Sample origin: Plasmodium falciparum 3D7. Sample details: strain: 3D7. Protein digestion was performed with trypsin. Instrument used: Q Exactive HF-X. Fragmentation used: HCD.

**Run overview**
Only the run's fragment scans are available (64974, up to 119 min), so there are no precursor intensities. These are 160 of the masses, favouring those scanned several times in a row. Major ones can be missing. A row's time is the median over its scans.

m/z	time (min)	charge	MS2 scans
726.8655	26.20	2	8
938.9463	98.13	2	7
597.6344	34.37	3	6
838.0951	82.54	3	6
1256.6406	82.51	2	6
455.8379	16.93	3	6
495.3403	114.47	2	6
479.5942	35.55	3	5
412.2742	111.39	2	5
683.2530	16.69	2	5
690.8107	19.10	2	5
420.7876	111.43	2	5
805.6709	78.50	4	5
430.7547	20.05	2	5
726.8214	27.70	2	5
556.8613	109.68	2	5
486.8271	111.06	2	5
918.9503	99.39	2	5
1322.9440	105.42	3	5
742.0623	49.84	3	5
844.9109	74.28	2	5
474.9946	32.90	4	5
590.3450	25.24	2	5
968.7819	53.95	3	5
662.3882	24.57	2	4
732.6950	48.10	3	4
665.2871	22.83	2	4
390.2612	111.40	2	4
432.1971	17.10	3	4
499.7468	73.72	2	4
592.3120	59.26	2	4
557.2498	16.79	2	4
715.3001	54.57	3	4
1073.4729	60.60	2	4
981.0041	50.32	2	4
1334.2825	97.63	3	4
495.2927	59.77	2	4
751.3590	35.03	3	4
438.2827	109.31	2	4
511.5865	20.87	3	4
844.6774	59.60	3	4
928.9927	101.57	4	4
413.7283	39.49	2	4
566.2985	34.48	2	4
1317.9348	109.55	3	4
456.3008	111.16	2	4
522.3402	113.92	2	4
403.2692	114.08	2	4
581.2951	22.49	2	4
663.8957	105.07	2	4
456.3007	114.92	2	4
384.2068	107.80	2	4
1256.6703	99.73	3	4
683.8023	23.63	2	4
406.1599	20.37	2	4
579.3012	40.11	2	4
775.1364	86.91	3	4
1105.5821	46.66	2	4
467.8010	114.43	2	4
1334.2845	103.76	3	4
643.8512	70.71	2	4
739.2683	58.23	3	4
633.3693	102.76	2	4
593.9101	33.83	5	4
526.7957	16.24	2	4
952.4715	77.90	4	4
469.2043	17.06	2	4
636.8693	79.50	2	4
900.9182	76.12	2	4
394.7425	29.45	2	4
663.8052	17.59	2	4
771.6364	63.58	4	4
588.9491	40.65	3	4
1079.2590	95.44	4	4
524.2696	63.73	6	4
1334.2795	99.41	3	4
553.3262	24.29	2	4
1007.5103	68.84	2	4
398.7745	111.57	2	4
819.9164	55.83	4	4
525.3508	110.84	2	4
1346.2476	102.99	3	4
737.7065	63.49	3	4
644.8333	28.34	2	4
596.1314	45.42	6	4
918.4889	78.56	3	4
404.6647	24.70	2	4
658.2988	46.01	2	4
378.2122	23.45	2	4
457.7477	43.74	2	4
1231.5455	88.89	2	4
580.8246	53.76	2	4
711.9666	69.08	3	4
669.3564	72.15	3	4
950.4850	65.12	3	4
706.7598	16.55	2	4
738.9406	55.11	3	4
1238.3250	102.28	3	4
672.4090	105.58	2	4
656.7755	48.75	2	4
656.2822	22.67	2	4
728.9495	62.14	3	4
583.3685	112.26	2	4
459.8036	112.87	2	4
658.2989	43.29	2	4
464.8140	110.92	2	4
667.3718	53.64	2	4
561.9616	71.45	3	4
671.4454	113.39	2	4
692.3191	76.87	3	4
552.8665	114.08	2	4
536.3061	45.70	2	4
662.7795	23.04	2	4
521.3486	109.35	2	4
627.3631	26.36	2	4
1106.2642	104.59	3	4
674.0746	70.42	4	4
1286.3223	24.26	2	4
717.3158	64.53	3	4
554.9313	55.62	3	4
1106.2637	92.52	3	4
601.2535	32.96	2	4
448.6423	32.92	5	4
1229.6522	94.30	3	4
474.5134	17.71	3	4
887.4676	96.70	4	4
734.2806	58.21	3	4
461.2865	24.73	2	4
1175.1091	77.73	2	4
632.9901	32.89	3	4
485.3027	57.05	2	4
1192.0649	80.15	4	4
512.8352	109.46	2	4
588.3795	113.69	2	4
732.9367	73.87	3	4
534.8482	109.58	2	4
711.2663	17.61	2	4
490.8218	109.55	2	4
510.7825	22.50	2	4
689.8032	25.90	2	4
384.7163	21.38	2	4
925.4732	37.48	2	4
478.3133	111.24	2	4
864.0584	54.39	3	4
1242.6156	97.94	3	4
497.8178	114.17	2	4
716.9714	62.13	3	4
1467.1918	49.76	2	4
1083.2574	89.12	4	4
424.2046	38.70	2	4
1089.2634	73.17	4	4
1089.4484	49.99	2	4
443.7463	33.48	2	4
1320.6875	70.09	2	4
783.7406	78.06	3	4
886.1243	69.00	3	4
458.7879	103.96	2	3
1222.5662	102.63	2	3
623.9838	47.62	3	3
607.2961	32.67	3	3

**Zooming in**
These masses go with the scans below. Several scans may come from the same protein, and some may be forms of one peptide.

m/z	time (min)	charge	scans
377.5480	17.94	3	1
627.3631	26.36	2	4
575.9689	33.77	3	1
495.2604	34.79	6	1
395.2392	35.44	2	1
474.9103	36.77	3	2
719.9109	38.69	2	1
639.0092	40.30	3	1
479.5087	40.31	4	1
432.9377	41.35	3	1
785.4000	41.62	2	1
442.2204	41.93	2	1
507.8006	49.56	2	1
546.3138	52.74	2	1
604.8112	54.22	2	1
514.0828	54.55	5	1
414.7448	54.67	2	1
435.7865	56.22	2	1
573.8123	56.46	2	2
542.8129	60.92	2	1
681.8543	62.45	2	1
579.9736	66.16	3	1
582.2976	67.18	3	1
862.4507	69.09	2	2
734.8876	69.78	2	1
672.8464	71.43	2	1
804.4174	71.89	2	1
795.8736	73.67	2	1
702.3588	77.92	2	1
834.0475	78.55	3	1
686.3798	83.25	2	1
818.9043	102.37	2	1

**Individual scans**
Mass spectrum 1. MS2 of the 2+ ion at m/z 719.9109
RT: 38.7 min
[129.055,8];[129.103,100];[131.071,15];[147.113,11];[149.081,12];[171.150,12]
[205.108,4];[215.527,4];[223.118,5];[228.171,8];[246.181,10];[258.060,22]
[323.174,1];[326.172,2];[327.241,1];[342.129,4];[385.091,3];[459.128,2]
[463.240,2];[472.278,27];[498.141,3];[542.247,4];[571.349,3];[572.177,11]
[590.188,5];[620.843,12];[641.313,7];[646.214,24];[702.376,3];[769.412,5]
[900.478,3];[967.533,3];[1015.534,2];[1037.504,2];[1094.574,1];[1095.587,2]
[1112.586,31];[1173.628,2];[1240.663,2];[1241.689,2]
Marked peaks: 147.113 [y1 +K], 246.181 [y2 +V], 472.278 [y4 +PE], 571.349 [y5 +V], 1015.534 [y9], 1112.586 [y10 +P], 620.843 [y11²⁺ +K], 327.241 [b3 +VVK], 769.412 [b7], 129.103 [y1-H2O], 228.171 [y2-H2O], 1094.574 [y10-H2O], 326.172 [b6-NH3²⁺], 171.150 [a2], 342.129 [PDE internal], 542.247 [PDETV internal], 641.313 [PDETVV internal], 1095.587 [y10-H2O+i]
Ranking: {"VVKPDETVVPEVK": "99%"}
Source protein: Nucleoplasmin-like domain-containing protein (PF3D7_0813300, C0H4U4)

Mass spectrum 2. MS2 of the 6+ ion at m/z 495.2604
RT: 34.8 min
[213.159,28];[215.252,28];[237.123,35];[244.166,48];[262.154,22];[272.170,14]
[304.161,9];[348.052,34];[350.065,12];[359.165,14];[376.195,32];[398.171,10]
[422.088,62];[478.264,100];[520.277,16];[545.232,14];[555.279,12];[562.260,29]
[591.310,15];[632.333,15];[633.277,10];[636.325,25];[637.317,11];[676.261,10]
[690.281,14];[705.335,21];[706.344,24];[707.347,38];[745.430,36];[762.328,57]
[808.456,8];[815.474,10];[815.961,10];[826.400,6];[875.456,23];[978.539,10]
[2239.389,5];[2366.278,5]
Marked peaks: no assignments
Ranking: unassigned

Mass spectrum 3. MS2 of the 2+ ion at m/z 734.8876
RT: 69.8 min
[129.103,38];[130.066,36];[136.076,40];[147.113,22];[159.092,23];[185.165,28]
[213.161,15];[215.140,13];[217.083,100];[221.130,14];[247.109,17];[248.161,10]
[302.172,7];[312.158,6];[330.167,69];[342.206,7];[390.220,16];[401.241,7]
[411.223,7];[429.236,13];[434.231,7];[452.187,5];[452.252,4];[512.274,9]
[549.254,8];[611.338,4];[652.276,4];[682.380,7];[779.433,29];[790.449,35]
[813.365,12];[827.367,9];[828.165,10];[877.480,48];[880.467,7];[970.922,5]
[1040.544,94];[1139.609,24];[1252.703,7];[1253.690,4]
Marked peaks: 790.449 [y6], 877.480 [y7 +S], 1040.544 [y8 +Y], 1139.609 [y9 +V], 1252.703 [y10 +L], 217.083 [b2 +SE], 330.167 [b3 +L], 429.236 [b4 +V], 312.158 [b3-H2O], 411.223 [b4-H2O], 302.172 [a3], 401.241 [a4], 185.165 [LV-CO internal], 213.161 [LV internal], 342.206 [ELV internal], 136.076 [immonium Y]
Ranking: {"SELVYSPYLLER": "90%"}
Source protein: EELM2 domain-containing protein, putative (PF3D7_1141800, Q8IHU7)

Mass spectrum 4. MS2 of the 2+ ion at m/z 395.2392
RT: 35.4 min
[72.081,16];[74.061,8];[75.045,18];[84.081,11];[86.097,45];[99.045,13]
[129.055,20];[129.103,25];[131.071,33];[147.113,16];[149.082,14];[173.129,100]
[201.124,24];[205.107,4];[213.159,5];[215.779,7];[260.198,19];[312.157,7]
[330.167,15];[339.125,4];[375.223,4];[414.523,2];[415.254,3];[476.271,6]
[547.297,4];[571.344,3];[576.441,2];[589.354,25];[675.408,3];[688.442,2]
Marked peaks: 147.113 [y1 +K], 260.198 [y2 +I], 375.223 [y3 +D], 476.271 [y4 +T], 589.354 [y5 +L], 201.124 [b2 +TV], 415.254 [b4 +LT], 129.103 [y1-H2O], 571.344 [y5-H2O], 74.061 [a1], 173.129 [a2], 213.159 [VL internal], 312.157 [LTD-H2O internal], 330.167 [LTD internal], 72.081 [immonium V], 84.081 [immonium K-NH3], 86.097 [immonium L/I]
Ranking: {"TVLTDIK": "99%"}
Source protein: RNA (Uracil-5-)methyltransferase, putative (PF3D7_1133800, Q8II27)

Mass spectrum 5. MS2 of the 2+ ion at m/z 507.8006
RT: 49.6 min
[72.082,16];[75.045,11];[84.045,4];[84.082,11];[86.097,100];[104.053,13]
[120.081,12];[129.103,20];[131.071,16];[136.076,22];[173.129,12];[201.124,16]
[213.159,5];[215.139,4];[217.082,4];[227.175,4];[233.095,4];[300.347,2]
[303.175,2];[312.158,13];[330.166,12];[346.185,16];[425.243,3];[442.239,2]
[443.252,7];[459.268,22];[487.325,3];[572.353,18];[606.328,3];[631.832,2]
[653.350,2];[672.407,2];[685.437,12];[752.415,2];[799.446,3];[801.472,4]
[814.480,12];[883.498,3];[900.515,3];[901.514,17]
Marked peaks: 346.185 [y3 +GNR], 459.268 [y4 +I], 572.353 [y5 +L], 685.437 [y6 +L], 814.480 [y7 +E], 901.514 [y8 +S], 201.124 [b2 +IS], 330.166 [b3 +E], 443.252 [b4 +L], 442.239 [y4-NH3], 883.498 [y8-H2O], 312.158 [b3-H2O], 425.243 [b4-H2O], 173.129 [a2], 217.082 [SE internal], 227.175 [LL internal], 84.045 [immonium E-H2O], 86.097 [immonium L/I]
Ranking: {"ISELLIGNR": "99%"}
Source protein: Ribosome biogenesis protein MRT4, putative (PF3D7_1367600, Q8ID32)

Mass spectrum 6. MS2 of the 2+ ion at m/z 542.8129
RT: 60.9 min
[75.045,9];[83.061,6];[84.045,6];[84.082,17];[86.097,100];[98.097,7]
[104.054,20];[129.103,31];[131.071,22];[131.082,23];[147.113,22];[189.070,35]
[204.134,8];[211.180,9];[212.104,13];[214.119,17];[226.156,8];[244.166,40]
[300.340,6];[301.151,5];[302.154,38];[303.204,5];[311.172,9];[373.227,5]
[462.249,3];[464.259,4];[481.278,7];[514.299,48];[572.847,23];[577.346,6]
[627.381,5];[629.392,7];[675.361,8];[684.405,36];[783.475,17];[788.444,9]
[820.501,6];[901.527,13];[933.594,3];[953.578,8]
Marked peaks: 147.113 [y1 +K], 204.134 [y2 +G], 303.204 [y3 +V], 514.299 [y5 +PN], 627.381 [y6 +L], 684.405 [y7 +G], 783.475 [y8 +V], 953.578 [y10 +GL], 189.070 [b2 +MG], 302.154 [b3 +L], 129.103 [y1-H2O], 212.104 [PN internal], 214.119 [NV internal], 311.172 [PNV internal], 84.082 [immonium K-NH3], 86.097 [immonium L/I], 104.054 [immonium M]
Ranking: {"MGLVGLPNVGK": "99%"}
Source protein: Obg-like ATPase 1 (PF3D7_0722400, Q8IBM9)

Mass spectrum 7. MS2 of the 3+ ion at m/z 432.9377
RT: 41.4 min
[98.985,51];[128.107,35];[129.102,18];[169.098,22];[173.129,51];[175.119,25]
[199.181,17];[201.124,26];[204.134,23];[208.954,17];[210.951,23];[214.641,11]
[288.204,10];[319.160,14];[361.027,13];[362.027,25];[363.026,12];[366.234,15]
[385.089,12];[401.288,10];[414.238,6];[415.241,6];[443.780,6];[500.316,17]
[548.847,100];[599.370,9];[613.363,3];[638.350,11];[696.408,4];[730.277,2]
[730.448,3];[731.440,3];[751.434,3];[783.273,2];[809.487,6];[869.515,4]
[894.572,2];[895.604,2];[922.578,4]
Marked peaks: 175.119 [y1 +R], 288.204 [y2 +I], 401.288 [y3 +I], 730.448 [y6 +TEV], 443.780 [y7²⁺ +R], 500.316 [y8²⁺ +I], 548.847 [y9²⁺ +P], 366.234 [y9³⁺], 599.370 [y10²⁺ +T], 201.124 [b2 +VT], 869.515 [y7-NH3], 173.129 [a2], 696.408 [PIRTEV internal]
Ranking: {"VTPIRTEVIIR": "99%"}
Source protein: 40S ribosomal protein S3 (PF3D7_1465900, Q8IKH8)

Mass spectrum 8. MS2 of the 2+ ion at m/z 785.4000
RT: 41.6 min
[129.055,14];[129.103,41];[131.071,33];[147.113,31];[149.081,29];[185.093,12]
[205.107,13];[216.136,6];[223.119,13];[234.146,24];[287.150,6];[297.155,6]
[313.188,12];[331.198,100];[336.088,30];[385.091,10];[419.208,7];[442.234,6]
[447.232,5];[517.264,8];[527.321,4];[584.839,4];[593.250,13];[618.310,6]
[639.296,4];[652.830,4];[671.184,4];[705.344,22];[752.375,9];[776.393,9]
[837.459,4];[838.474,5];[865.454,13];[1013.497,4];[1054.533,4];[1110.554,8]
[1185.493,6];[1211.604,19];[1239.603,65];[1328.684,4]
Marked peaks: 147.113 [y1 +K], 234.146 [y2 +S], 331.198 [y3 +P], 517.264 [y5 +GE], 618.310 [y6 +T], 705.344 [y7 +S], 419.208 [b3 +FRD], 639.296 [b5 +GY], 752.375 [b6 +L], 865.454 [b7 +I], 1110.554 [b10 +STG], 1239.603 [b11 +E], 129.103 [y1-H2O], 216.136 [y2-H2O], 313.188 [y3-H2O], 442.234 [y4-H2O], 287.150 [b2-NH3], 837.459 [a7], 1211.604 [a11], 776.393 [precursor-H2O²⁺], 185.093 [PS internal]
Ranking: {"FRDGYLISTGEPSK": "99%"}
Source protein: 40S ribosomal protein S3 (PF3D7_1465900, Q8IKH8)

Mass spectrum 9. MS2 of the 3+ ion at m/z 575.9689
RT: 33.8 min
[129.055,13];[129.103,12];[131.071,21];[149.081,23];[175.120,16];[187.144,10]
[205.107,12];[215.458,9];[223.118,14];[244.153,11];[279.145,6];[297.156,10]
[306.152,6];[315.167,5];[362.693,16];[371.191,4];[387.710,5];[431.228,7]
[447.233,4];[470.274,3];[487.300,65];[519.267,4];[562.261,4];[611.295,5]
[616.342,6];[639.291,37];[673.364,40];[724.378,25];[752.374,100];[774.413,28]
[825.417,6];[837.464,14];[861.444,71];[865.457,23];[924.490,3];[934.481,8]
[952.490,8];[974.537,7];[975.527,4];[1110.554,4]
Relative to scan 8, this peptide measures about 156.10 Da heavier. Recurring here: that scan's b5, b6, b7 and b10. Moved by the same mass: that scan's y3 to 487.300 (y4 here), y5 to 673.364 (y6 here), y6 to 774.413 (y7 here), y7 to 861.444 (y8 here).
Marked peaks: 175.120 [y1 +R], 487.300 [y4 +PSK], 244.153 [y4²⁺], 616.342 [y5 +E], 673.364 [y6 +G], 774.413 [y7 +T], 387.710 [y7²⁺], 861.444 [y8 +S], 431.228 [y8²⁺], 974.537 [y9 +I], 639.291 [b5], 752.374 [b6 +L], 865.457 [b7 +I], 952.490 [b8 +S], 1110.554 [b10 +TG], 470.274 [y4-NH3], 934.481 [b8-H2O], 611.295 [b11-H2O²⁺], 724.378 [a6], 837.464 [a7], 924.490 [a8]
Ranking: {"FRDGYLISTGEPSKR": "99%"}
Source protein: 40S ribosomal protein S3 (PF3D7_1465900, Q8IKH8)

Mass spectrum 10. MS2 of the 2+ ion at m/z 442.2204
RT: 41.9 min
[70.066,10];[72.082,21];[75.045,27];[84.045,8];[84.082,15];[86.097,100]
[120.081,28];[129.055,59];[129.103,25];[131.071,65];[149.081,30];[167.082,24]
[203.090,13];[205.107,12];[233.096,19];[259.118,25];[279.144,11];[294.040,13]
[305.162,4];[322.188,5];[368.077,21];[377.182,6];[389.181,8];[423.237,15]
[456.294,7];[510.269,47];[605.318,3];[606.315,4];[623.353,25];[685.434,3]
Marked peaks: 322.188 [y2 +FR], 423.237 [y3 +T], 510.269 [y4 +S], 623.353 [y5 +L], 305.162 [y2-NH3], 606.315 [y5-NH3], 233.096 [a2], 84.045 [immonium E-H2O], 86.097 [immonium L/I], 120.081 [immonium F]
Ranking: {"EMLSTFR": "98%"}
Source protein: Protein SEY1 homolog (SEY1, Q8ILT5)

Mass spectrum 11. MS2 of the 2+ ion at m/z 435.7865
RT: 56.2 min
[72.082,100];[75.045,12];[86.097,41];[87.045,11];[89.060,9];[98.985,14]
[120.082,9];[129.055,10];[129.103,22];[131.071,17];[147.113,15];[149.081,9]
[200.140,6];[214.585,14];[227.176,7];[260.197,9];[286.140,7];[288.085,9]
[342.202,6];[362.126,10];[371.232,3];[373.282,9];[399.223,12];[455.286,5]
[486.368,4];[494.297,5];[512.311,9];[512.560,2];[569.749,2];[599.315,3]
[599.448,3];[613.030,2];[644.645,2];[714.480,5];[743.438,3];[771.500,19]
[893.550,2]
Marked peaks: 147.113 [y1 +K], 260.197 [y2 +I], 373.282 [y3 +L], 486.368 [y4 +I], 599.448 [y5 +I], 714.480 [y6 +D], 771.500 [y7 +G], 129.103 [a2], 227.176 [II internal], 286.140 [GDI internal], 342.202 [DII internal], 399.223 [GDII internal], 455.286 [DIIL internal], 72.082 [immonium V], 86.097 [immonium L/I]
Ranking: {"VGDIILIK": "99%"}
Source protein: Phospholipid-transporting ATPase, putative (PF3D7_1223400, Q8I5I3)

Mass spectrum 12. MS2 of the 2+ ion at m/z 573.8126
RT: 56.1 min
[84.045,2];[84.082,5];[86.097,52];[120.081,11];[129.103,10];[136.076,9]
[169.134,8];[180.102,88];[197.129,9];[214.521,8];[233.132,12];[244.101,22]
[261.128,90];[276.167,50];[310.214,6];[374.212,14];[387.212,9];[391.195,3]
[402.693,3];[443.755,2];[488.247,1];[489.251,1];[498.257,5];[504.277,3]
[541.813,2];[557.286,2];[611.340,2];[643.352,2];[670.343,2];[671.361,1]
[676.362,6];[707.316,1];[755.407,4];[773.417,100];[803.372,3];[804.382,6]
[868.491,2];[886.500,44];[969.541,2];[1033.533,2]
Marked peaks: 276.167 [y2 +TR], 391.195 [y3 +D], 504.277 [y4 +I], 676.362 [y6 +TA], 773.417 [y7 +P], 387.212 [y7²⁺], 886.500 [y8 +L], 443.755 [y8²⁺], 1033.533 [y9 +M(+15.99)], 261.128 [b2 +IM(+15.99)], 374.212 [b3 +L], 643.352 [b6 +PTA], 755.407 [y7-H2O], 868.491 [y8-H2O], 969.541 [y9-CH4SO], 197.129 [b2-CH4SO], 310.214 [b3-CH4SO], 233.132 [a2], 541.813 [precursor-CH4SO²⁺], 498.257 [PTAID internal], 86.097 [immonium L/I]
Ranking: {"IM(+15.99)LPTAIDTR": "99%"}
Source protein: 40S ribosomal protein S3 (PF3D7_1465900, Q8IKH8)

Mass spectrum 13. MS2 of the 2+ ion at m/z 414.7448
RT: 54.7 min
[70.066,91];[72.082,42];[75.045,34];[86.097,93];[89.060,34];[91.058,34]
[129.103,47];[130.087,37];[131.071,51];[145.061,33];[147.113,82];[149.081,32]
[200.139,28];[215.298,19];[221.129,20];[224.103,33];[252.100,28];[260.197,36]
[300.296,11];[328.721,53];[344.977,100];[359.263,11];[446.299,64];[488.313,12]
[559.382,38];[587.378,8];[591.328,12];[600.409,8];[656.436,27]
Marked peaks: 147.113 [y1 +K], 260.197 [y2 +L], 359.263 [y3 +V], 446.299 [y4 +S], 559.382 [y5 +L], 656.436 [y6 +P], 328.721 [y6²⁺], 129.103 [y1-H2O], 130.087 [y1-NH3], 252.100 [b3-H2O], 145.061 [a2], 70.066 [immonium P], 72.082 [immonium V], 86.097 [immonium L/I]
Ranking: {"DGPLSVLK": "99%"}
Source protein: Ribosome biogenesis protein MRT4, putative (PF3D7_1367600, Q8ID32)

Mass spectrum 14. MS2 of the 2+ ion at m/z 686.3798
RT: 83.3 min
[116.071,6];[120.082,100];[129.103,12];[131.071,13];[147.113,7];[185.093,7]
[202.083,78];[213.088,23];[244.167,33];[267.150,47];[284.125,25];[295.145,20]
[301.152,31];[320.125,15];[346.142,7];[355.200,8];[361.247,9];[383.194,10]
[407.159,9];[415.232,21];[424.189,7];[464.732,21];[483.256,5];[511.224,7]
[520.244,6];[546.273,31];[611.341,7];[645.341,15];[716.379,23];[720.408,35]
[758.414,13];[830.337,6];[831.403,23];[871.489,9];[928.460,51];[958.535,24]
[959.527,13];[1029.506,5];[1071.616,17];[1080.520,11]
Marked peaks: 147.113 [y1 +K], 361.247 [y3 +TL], 611.341 [y5 +SY], 758.414 [y6 +F], 871.489 [y7 +I], 958.535 [y8 +S], 1071.616 [y9 +L], 202.083 [b2 +SN], 301.152 [b3 +V], 129.103 [y1-H2O], 284.125 [b3-NH3], 483.256 [b5-H2O], 120.082 [immonium F]
Ranking: {"SNVLSIFSYTLK": "99%"}
Source protein: RNA (Uracil-5-)methyltransferase, putative (PF3D7_1133800, Q8II27)

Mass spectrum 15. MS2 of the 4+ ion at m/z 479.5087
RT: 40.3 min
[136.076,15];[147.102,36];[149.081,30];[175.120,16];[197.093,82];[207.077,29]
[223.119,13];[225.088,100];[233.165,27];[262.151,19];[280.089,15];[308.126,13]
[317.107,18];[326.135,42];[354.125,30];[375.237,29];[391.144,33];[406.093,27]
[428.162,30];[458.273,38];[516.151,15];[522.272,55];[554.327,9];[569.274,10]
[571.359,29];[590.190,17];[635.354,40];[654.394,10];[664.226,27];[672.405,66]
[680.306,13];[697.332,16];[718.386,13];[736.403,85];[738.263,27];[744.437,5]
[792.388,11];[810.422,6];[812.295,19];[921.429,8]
Marked peaks: 175.120 [y1 +R], 792.388 [y7], 921.429 [y8 +E], 554.327 [b5]
Ranking: {"NKPTLILDVEGTDSKER": "90%"}
Source protein: Protein SEY1 homolog (SEY1, Q8ILT5)

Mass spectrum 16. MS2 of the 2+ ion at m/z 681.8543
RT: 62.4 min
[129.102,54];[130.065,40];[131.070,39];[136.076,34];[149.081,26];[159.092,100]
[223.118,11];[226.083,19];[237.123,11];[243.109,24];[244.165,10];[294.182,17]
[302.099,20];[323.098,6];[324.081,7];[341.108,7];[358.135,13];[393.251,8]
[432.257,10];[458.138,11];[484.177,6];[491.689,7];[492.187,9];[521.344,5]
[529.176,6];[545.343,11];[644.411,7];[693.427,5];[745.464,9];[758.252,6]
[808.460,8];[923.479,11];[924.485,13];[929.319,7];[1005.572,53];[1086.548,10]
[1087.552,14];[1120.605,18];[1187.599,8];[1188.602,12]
Marked peaks: 432.257 [y4], 545.343 [y5 +L], 644.411 [y6 +V], 745.464 [y7 +T], 1005.572 [y9 +PY], 1120.605 [y10 +D], 243.109 [b2 +NQ], 358.135 [b3 +D], 1188.602 [b11], 226.083 [b2-NH3], 341.108 [b3-NH3], 136.076 [immonium Y]
Ranking: {"NQDPYTVLGLSR": "99%"}
Source protein: Chaperone protein DnaJ (PF3D7_0409400, Q9U0J2)

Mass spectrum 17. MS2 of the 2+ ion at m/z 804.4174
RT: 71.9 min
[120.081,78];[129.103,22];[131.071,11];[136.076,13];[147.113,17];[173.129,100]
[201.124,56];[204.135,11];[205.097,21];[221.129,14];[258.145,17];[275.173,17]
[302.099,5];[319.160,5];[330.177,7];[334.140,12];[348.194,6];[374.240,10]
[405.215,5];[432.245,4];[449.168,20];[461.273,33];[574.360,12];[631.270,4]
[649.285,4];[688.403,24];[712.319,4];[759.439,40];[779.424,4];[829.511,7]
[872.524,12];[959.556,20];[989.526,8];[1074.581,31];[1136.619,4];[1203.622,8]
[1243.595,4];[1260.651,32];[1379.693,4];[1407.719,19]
Marked peaks: 147.113 [y1 +K], 275.173 [y2 +Q], 374.240 [y3 +V], 461.273 [y4 +S], 574.360 [y5 +L], 688.403 [y6 +N], 759.439 [y7 +A], 872.524 [y8 +L], 959.556 [y9 +S], 1074.581 [y10 +D], 1203.622 [y11 +E], 1260.651 [y12 +G], 1407.719 [y13 +F], 201.124 [b2 +SI], 348.194 [b3 +F], 405.215 [b4 +G], 649.285 [b6 +ED], 129.103 [y1-H2O], 258.145 [y2-NH3], 631.270 [b6-H2O], 173.129 [a2], 205.097 [FG internal], 302.099 [GED internal], 334.140 [FGE internal], 449.168 [FGED internal], 120.081 [immonium F]
Ranking: {"SIFGEDSLANLSVQK": "99%"}
Source protein: Coatomer subunit beta, putative (PF3D7_1429800, Q8ILG6)

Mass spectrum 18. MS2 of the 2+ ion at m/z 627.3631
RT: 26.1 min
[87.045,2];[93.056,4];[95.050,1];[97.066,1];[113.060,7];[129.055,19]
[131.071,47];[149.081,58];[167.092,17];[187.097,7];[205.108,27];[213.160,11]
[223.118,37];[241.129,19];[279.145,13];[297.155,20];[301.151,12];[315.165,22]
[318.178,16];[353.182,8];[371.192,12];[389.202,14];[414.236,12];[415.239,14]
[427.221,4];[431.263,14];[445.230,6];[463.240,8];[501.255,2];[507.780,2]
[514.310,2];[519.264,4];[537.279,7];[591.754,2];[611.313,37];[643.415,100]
Marked peaks: no assignments
Ranking: no reliable match

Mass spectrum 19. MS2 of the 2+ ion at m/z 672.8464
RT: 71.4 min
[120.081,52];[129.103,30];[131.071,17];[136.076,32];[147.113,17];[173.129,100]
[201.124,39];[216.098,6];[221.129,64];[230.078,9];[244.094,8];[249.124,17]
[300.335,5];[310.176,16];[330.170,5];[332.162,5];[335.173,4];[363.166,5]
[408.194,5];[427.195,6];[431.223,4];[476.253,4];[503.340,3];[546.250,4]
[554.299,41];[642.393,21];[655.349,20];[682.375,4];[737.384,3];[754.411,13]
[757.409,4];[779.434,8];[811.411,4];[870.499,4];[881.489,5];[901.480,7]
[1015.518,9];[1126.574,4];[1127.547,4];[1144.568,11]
Marked peaks: 147.113 [y1 +K], 310.176 [y2 +Y], 554.299 [y4 +PF], 655.349 [y5 +T], 754.411 [y6 +V], 901.480 [y7 +F], 1015.518 [y8 +N], 1144.568 [y9 +E], 201.124 [b2 +SI], 330.170 [b3 +E], 129.103 [y1-H2O], 737.384 [y6-NH3], 1126.574 [y9-H2O], 1127.547 [y9-NH3], 173.129 [a2], 216.098 [EN-CO internal], 244.094 [EN internal], 408.194 [PFY internal], 120.081 [immonium F], 136.076 [immonium Y]
Ranking: {"SIENFVTPFYK": "99%"}
Source protein: RNA (Uracil-5-)methyltransferase, putative (PF3D7_1133800, Q8II27)

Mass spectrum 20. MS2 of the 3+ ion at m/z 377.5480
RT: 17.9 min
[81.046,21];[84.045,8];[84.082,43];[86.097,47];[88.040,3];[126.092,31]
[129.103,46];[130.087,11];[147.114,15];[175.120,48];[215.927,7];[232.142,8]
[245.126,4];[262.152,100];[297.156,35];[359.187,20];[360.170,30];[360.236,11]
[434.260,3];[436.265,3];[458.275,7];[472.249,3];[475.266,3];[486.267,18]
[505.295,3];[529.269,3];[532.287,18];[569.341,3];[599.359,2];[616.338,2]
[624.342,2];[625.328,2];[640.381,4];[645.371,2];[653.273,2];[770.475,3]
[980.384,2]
Marked peaks: 175.120 [y1 +R], 232.142 [y2 +G], 360.236 [y3 +K], 475.266 [y4 +D], 532.287 [y5 +G], 645.371 [y6 +L], 486.267 [b4], 599.359 [b5 +L], 458.275 [a4], 84.045 [immonium E-H2O], 84.082 [immonium K-NH3], 86.097 [immonium L/I], 88.040 [immonium D]
Ranking: {"TREVLGDKGR": "99%"}
Source protein: 40S ribosomal protein S3 (PF3D7_1465900, Q8IKH8)

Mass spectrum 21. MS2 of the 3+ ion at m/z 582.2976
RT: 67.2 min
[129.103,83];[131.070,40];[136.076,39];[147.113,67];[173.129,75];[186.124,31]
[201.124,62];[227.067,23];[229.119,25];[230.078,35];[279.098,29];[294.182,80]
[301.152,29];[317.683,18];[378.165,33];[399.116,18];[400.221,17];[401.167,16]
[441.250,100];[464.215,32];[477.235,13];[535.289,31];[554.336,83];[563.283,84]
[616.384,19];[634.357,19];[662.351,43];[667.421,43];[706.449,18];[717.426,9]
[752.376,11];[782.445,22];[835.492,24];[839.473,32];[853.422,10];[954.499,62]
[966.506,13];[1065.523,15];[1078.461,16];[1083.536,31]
Marked peaks: 147.113 [y1 +K], 294.182 [y2 +F], 441.250 [y3 +F], 554.336 [y4 +I], 667.421 [y5 +I], 782.445 [y6 +D], 839.473 [y7 +G], 954.499 [y8 +D], 1083.536 [y9 +E], 186.124 [b2 +GK], 301.152 [b3 +D], 464.215 [b4 +Y], 563.283 [b5 +V], 662.351 [b6 +V], 1078.461 [b10], 129.103 [y1-H2O], 1065.523 [y9-H2O], 535.289 [a5], 634.357 [a6], 201.124 [VE-CO internal], 229.119 [VE internal], 279.098 [DY internal], 378.165 [DYV internal], 401.167 [VEDG internal], 477.235 [DYVV internal], 136.076 [immonium Y]
Ranking: {"GKDYVVEDGDIIFFK": "99%"}
Source protein: Obg-like ATPase 1 (PF3D7_0722400, Q8IBM9)

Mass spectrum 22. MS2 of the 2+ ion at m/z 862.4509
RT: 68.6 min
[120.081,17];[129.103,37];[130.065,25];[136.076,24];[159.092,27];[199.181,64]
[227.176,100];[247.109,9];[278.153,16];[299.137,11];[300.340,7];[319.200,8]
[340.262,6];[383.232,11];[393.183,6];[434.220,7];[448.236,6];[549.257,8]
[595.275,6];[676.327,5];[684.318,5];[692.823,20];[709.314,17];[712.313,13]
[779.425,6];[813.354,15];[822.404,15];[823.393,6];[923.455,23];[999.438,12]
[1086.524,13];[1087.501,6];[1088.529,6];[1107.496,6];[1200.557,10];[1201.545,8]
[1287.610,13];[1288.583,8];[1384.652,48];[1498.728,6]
Marked peaks: 278.153 [y2 +MK], 393.183 [y3 +D], 595.275 [y5 +TT], 709.314 [y6 +N], 822.404 [y7 +L], 923.455 [y8 +T], 1086.524 [y9 +Y], 1200.557 [y10 +N], 1287.610 [y11 +S], 1384.652 [y12 +P], 692.823 [y12²⁺], 227.176 [b2 +IL], 340.262 [b3 +L], 129.103 [y1-H2O], 684.318 [y12-NH3²⁺], 199.181 [a2], 299.137 [PSN internal], 676.327 [PSNYTL internal], 136.076 [immonium Y]
Ranking: {"ILLPSNYTLNTTDMK": "99%"}
Source protein: Nuclear cap-binding protein subunit 2 (PF3D7_0415500, Q8I1T2)

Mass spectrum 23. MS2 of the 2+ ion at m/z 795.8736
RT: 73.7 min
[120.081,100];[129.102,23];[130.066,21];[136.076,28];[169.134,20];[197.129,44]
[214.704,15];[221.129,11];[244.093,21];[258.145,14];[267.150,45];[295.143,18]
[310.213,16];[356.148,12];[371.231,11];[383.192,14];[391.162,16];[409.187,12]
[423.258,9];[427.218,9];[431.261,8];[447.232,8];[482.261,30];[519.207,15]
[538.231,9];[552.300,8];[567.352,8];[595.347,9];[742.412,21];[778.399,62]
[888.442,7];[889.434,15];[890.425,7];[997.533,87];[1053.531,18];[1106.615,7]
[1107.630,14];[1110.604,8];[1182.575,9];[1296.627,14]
Marked peaks: 423.258 [y3 +YIK], 552.300 [y4 +E], 778.399 [y6 +PE], 1053.531 [y8 +FQ], 1182.575 [y9 +E], 1296.627 [y10 +N], 295.143 [b2 +FF], 409.187 [b3 +N], 538.231 [b4 +E], 129.102 [y1-H2O], 888.442 [y7-H2O], 889.434 [y7-NH3], 267.150 [a2], 244.093 [NE internal], 356.148 [PEE internal], 391.162 [FNE internal], 519.207 [PEEY internal], 120.081 [immonium F], 136.076 [immonium Y]
Ranking: {"FFNEFQPEEYIK": "99%"}
Source protein: Ribosome biogenesis protein MRT4, putative (PF3D7_1367600, Q8ID32)
Probable co-eluting peptide: GDLPVIPSAPVDLNGK, 2+, precursor 796.44. Ions: 383.192 [b4], 431.261 [y4], 482.261 [b5], 595.347 [b6], 742.412 [y7], 997.533 [y10]

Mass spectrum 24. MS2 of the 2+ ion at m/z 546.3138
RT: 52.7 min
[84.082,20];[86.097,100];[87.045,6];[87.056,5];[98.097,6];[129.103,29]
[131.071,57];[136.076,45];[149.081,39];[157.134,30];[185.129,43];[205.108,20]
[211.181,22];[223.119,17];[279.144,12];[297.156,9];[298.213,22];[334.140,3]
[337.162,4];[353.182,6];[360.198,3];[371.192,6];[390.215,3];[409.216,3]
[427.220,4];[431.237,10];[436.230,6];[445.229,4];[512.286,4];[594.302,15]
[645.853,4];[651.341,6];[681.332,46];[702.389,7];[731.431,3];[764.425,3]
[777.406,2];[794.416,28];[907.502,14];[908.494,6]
Marked peaks: 360.198 [y3 +QGR], 431.237 [y4 +A], 594.302 [y5 +Y], 681.332 [y6 +S], 794.416 [y7 +L], 907.502 [y8 +L], 185.129 [b2 +AL], 298.213 [b3 +L], 157.134 [a2], 86.097 [immonium L/I], 136.076 [immonium Y]
Ranking: {"ALLLSYAQGR": "99%"}
Source protein: PH domain-containing protein (PF3D7_1141300, Q8IHV2)

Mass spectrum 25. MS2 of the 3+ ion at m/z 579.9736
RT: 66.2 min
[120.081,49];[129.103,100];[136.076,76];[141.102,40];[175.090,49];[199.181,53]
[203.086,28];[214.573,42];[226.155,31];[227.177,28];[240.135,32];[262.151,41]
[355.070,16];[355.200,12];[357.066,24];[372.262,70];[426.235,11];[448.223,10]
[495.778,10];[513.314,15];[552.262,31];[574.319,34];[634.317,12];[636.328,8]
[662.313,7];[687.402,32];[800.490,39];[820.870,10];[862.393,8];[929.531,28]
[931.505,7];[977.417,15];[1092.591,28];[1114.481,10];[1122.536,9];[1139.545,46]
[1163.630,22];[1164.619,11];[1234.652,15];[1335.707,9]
Marked peaks: 372.262 [y3 +PKK], 574.319 [y5 +SD], 687.402 [y6 +L], 800.490 [y7 +L], 929.531 [y8 +E], 1092.591 [y9 +Y], 1163.630 [y10 +A], 1234.652 [y11 +A], 1335.707 [y12 +T], 203.086 [b2 +MA], 1164.619 [b11], 129.103 [y1-H2O], 175.090 [a2], 136.076 [immonium Y]
Ranking: {"MASITAAYELLSDPKK": "99%"}
Source protein: Chaperone protein DnaJ (PF3D7_0409400, Q9U0J2)

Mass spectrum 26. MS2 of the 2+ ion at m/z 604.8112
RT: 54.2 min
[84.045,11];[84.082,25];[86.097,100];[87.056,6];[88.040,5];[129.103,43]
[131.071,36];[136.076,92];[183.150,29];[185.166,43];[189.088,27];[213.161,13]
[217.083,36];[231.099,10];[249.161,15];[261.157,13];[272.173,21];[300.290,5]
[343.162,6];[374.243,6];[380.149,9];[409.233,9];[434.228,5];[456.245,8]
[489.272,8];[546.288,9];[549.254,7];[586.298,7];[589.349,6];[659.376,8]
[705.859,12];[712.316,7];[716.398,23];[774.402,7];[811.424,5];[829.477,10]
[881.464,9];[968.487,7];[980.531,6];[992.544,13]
Marked peaks: 261.157 [y2 +NK], 374.243 [y3 +I], 489.272 [y4 +D], 716.398 [y6 +NL], 829.477 [y7 +I], 992.544 [y8 +Y], 217.083 [b2 +SE], 380.149 [b3 +Y], 129.103 [y1-H2O], 189.088 [a2], 343.162 [NLD internal], 456.245 [INLD internal], 84.045 [immonium E-H2O], 84.082 [immonium K-NH3], 86.097 [immonium L/I], 87.056 [immonium N], 88.040 [immonium D], 136.076 [immonium Y]
Ranking: {"SEYINLDINK": "99%"}
Source protein: Eukaryotic translation initiation factor 5B (PF3D7_0607000, C6KSR8)

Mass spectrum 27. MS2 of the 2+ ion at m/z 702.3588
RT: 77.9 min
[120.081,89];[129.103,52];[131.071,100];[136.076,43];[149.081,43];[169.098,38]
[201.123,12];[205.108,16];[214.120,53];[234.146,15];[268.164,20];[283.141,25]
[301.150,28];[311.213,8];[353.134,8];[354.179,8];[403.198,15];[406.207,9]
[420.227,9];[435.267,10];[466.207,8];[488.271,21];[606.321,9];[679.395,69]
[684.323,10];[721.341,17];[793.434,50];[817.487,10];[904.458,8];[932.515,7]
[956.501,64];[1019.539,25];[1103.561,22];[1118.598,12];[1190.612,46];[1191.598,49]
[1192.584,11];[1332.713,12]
Marked peaks: 435.267 [y3 +FIR], 679.395 [y5 +PF], 793.434 [y6 +N], 956.501 [y7 +Y], 1103.561 [y8 +F], 1190.612 [y9 +S], 214.120 [b2 +VN], 301.150 [b3 +S], 283.141 [b3-H2O], 120.081 [immonium F], 136.076 [immonium Y]
Ranking: {"VNSFYNPFFIR": "99%"}
Source protein: Serine/threonine protein kinase, putative (PF3D7_1148000, Q8IHP1)

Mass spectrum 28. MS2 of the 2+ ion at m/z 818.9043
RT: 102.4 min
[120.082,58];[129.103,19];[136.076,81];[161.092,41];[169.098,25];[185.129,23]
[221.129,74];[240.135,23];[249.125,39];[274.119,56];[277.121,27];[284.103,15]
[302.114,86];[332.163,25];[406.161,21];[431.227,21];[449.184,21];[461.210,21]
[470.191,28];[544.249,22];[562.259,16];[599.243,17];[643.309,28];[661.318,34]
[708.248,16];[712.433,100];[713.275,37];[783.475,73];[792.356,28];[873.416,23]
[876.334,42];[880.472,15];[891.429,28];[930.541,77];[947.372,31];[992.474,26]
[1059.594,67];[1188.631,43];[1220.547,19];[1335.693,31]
Marked peaks: 712.433 [y6], 783.475 [y7 +A], 930.541 [y8 +F], 1059.594 [y9 +E], 1188.631 [y10 +E], 1335.693 [y11 +F], 302.114 [b2 +DW], 449.184 [b3 +F], 284.103 [b2-H2O], 274.119 [a2], 169.098 [AP internal], 249.125 [FE-CO internal], 277.121 [FE internal], 406.161 [FEE internal], 120.082 [immonium F]
Ranking: {"DWFEEFAPIEVVR": "99%"}
Source protein: Protein SEY1 homolog (SEY1, Q8ILT5)

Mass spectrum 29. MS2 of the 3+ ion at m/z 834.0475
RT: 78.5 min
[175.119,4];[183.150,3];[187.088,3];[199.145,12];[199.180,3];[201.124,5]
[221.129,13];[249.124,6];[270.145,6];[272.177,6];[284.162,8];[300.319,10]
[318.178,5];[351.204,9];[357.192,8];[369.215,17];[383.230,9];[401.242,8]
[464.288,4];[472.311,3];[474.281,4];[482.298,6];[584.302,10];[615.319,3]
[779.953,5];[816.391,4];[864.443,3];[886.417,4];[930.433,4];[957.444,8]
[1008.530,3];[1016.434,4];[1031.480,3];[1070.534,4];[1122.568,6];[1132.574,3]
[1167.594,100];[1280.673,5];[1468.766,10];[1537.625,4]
Marked peaks: 221.129 [y3²⁺ +FFK], 615.319 [y5 +SS], 816.391 [y7 +NS], 930.433 [y8 +N], 1031.480 [y9 +T], 357.192 [b3 +GLW]
Ranking: {"GLWLSYDKFDDETNNSSSFFK": "90%"}
Source protein: Protein SEY1 homolog (SEY1, Q8ILT5)

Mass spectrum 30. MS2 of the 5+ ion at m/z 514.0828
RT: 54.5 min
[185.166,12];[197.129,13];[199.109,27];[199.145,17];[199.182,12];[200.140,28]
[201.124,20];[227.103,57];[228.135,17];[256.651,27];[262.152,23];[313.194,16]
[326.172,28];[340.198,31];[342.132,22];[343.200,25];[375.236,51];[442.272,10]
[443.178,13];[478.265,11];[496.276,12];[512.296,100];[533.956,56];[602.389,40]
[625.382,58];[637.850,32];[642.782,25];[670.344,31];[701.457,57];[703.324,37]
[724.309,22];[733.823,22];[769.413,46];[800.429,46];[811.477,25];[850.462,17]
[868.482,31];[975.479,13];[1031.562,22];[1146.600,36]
Marked peaks: 262.152 [y2 +SR], 375.236 [y3 +L], 512.296 [y4 +H], 256.651 [y4²⁺], 625.382 [y5 +I], 313.194 [y5²⁺], 811.477 [y7 +SV], 1031.562 [y9 +GY], 1146.600 [y10 +D], 637.850 [y11²⁺ +K], 800.429 [y14²⁺ +PEV], 533.956 [y14³⁺], 199.145 [b2 +VV], 769.413 [b7], 868.482 [b8 +V], 326.172 [b6-NH3²⁺], 197.129 [VP internal], 199.109 [PE-CO internal], 201.124 [TV internal], 227.103 [PE internal], 342.132 [PDE internal], 343.200 [VKD internal], 443.178 [PDET internal]
Ranking: {"VVKPDETVVPEVKDGYSVIHLSR": "99%"}
Source protein: Nucleoplasmin-like domain-containing protein (PF3D7_0813300, C0H4U4)

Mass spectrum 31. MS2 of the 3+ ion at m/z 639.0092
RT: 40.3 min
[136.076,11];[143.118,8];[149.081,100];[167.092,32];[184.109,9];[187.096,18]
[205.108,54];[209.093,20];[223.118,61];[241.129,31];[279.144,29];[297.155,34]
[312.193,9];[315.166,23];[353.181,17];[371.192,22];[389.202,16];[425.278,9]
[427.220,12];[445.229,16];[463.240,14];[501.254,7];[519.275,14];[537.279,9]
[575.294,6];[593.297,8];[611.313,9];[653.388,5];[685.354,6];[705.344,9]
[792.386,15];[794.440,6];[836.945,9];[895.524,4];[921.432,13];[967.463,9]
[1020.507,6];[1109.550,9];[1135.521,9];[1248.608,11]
Marked peaks: 792.386 [y7], 921.432 [y8 +E], 1020.507 [y9 +V], 1135.521 [y10 +D], 1248.608 [y11 +L], 836.945 [y15²⁺], 895.524 [b8]
Ranking: {"NKPTLILDVEGTDSKER": "90%"}
Source protein: Protein SEY1 homolog (SEY1, Q8ILT5)

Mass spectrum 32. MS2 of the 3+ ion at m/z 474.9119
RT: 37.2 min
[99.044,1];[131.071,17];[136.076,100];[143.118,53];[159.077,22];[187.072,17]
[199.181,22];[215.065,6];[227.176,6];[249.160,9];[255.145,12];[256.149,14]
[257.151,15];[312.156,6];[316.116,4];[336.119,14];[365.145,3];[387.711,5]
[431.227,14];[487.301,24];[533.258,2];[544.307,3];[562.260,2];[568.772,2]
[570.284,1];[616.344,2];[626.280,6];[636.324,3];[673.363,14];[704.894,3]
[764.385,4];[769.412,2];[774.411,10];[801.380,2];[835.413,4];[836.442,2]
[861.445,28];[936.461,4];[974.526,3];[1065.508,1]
Relative to scan 9, the neutral mass is about 303.17 Da lighter. Shared peaks include that scan's y4, y5, y6, y7, y7²⁺, y8, y8²⁺ and y9. Shifted by that mass: that scan's b5 to 336.119 (b3 here).
Marked peaks: 487.301 [y4], 616.344 [y5 +E], 673.363 [y6 +G], 774.411 [y7 +T], 387.711 [y7²⁺], 861.445 [y8 +S], 431.227 [y8²⁺], 974.526 [y9 +I], 544.307 [y10²⁺ +L], 336.119 [b3 +DGY], 159.077 [TG internal], 187.072 [GE internal], 199.181 [LI-CO internal], 227.176 [LI internal], 136.076 [immonium Y]
Ranking: {"DGYLISTGEPSKR": "99%"}
Source protein: 40S ribosomal protein S3 (PF3D7_1465900, Q8IKH8)

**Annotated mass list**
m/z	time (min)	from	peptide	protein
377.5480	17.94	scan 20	TREVLGDKGR	40S ribosomal protein S3 (Q8IKH8)
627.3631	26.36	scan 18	unassigned	-
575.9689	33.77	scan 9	FRDGYLISTGEPSKR	40S ribosomal protein S3 (Q8IKH8)
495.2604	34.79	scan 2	unassigned	-
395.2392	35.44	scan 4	TVLTDIK	RNA (Uracil-5-)methyltransferase, putative (Q8II27)
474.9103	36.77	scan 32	DGYLISTGEPSKR	40S ribosomal protein S3 (Q8IKH8)
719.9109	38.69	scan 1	VVKPDETVVPEVK	Nucleoplasmin-like domain-containing protein (C0H4U4)
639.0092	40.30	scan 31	NKPTLILDVEGTDSKER	SEY1
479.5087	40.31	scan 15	NKPTLILDVEGTDSKER	SEY1
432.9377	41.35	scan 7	VTPIRTEVIIR	40S ribosomal protein S3 (Q8IKH8)
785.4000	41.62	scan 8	FRDGYLISTGEPSK	40S ribosomal protein S3 (Q8IKH8)
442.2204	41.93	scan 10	EMLSTFR	SEY1
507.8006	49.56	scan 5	ISELLIGNR	Ribosome biogenesis protein MRT4, putative (Q8ID32)
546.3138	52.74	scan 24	ALLLSYAQGR	PH domain-containing protein (Q8IHV2)
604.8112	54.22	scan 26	SEYINLDINK	Eukaryotic translation initiation factor 5B (C6KSR8)
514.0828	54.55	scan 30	VVKPDETVVPEVKDGYSVIHLSR	Nucleoplasmin-like domain-containing protein (C0H4U4)
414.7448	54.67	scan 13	DGPLSVLK	Ribosome biogenesis protein MRT4, putative (Q8ID32)
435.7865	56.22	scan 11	VGDIILIK	Phospholipid-transporting ATPase, putative (Q8I5I3)
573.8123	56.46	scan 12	IM(+15.99)LPTAIDTR	40S ribosomal protein S3 (Q8IKH8)
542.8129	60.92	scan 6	MGLVGLPNVGK	Obg-like ATPase 1 (Q8IBM9)
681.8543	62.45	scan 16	NQDPYTVLGLSR	Chaperone protein DnaJ (Q9U0J2)
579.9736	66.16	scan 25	MASITAAYELLSDPKK	Chaperone protein DnaJ (Q9U0J2)
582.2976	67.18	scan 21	GKDYVVEDGDIIFFK	Obg-like ATPase 1 (Q8IBM9)
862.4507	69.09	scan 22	ILLPSNYTLNTTDMK	Nuclear cap-binding protein subunit 2 (Q8I1T2)
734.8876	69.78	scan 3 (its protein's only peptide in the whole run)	SELVYSPYLLER	EELM2 domain-containing protein, putative (Q8IHU7) (rests on one peptide)
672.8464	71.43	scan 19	SIENFVTPFYK	RNA (Uracil-5-)methyltransferase, putative (Q8II27)
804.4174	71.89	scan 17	SIFGEDSLANLSVQK	Coatomer subunit beta, putative (Q8ILG6)
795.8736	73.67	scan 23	FFNEFQPEEYIK	Ribosome biogenesis protein MRT4, putative (Q8ID32)
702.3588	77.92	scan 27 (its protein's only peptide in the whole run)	VNSFYNPFFIR	Serine/threonine protein kinase, putative (Q8IHP1) (rests on one peptide)
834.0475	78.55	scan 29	GLWLSYDKFDDETNNSSSFFK	SEY1
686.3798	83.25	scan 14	SNVLSIFSYTLK	RNA (Uracil-5-)methyltransferase, putative (Q8II27)
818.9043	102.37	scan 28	DWFEEFAPIEVVR	SEY1

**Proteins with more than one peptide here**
- Scans 1 and 30: 2 peptides of Nucleoplasmin-like domain-containing protein (PF3D7_0813300, C0H4U4). These scans cover residues 6-28 of its 315 residues.
- Scans 4, 14 and 19: 3 peptides of RNA (Uracil-5-)methyltransferase, putative (PF3D7_1133800, Q8II27). These scans cover residues 109-120, 325-335 and 411-417 of its 857 residues.
- Scans 5, 13 and 23: 3 peptides of Ribosome biogenesis protein MRT4, putative (PF3D7_1367600, Q8ID32). These scans cover residues 96-104 and 111-130 of its 222 residues.
- Scans 6 and 21: 2 peptides of Obg-like ATPase 1 (PF3D7_0722400, Q8IBM9). These scans cover residues 24-34 and 370-384 of its 393 residues.
- Scans 7, 8, 9, 12, 20 and 32: 6 peptides of 40S ribosomal protein S3 (PF3D7_1465900, Q8IKH8). These scans cover residues 41-51, 55-64, 153-167 and 189-198 of its 221 residues.
- Scans 10, 15, 28, 29 and 31: 4 peptides of Protein SEY1 homolog (SEY1, Q8ILT5). These scans cover residues 77-97, 102-118, 188-200 and 300-306 of its 937 residues.
- Scans 16 and 25: 2 peptides of Chaperone protein DnaJ (PF3D7_0409400, Q9U0J2). These scans cover residues 59-70 and 102-117 of its 672 residues.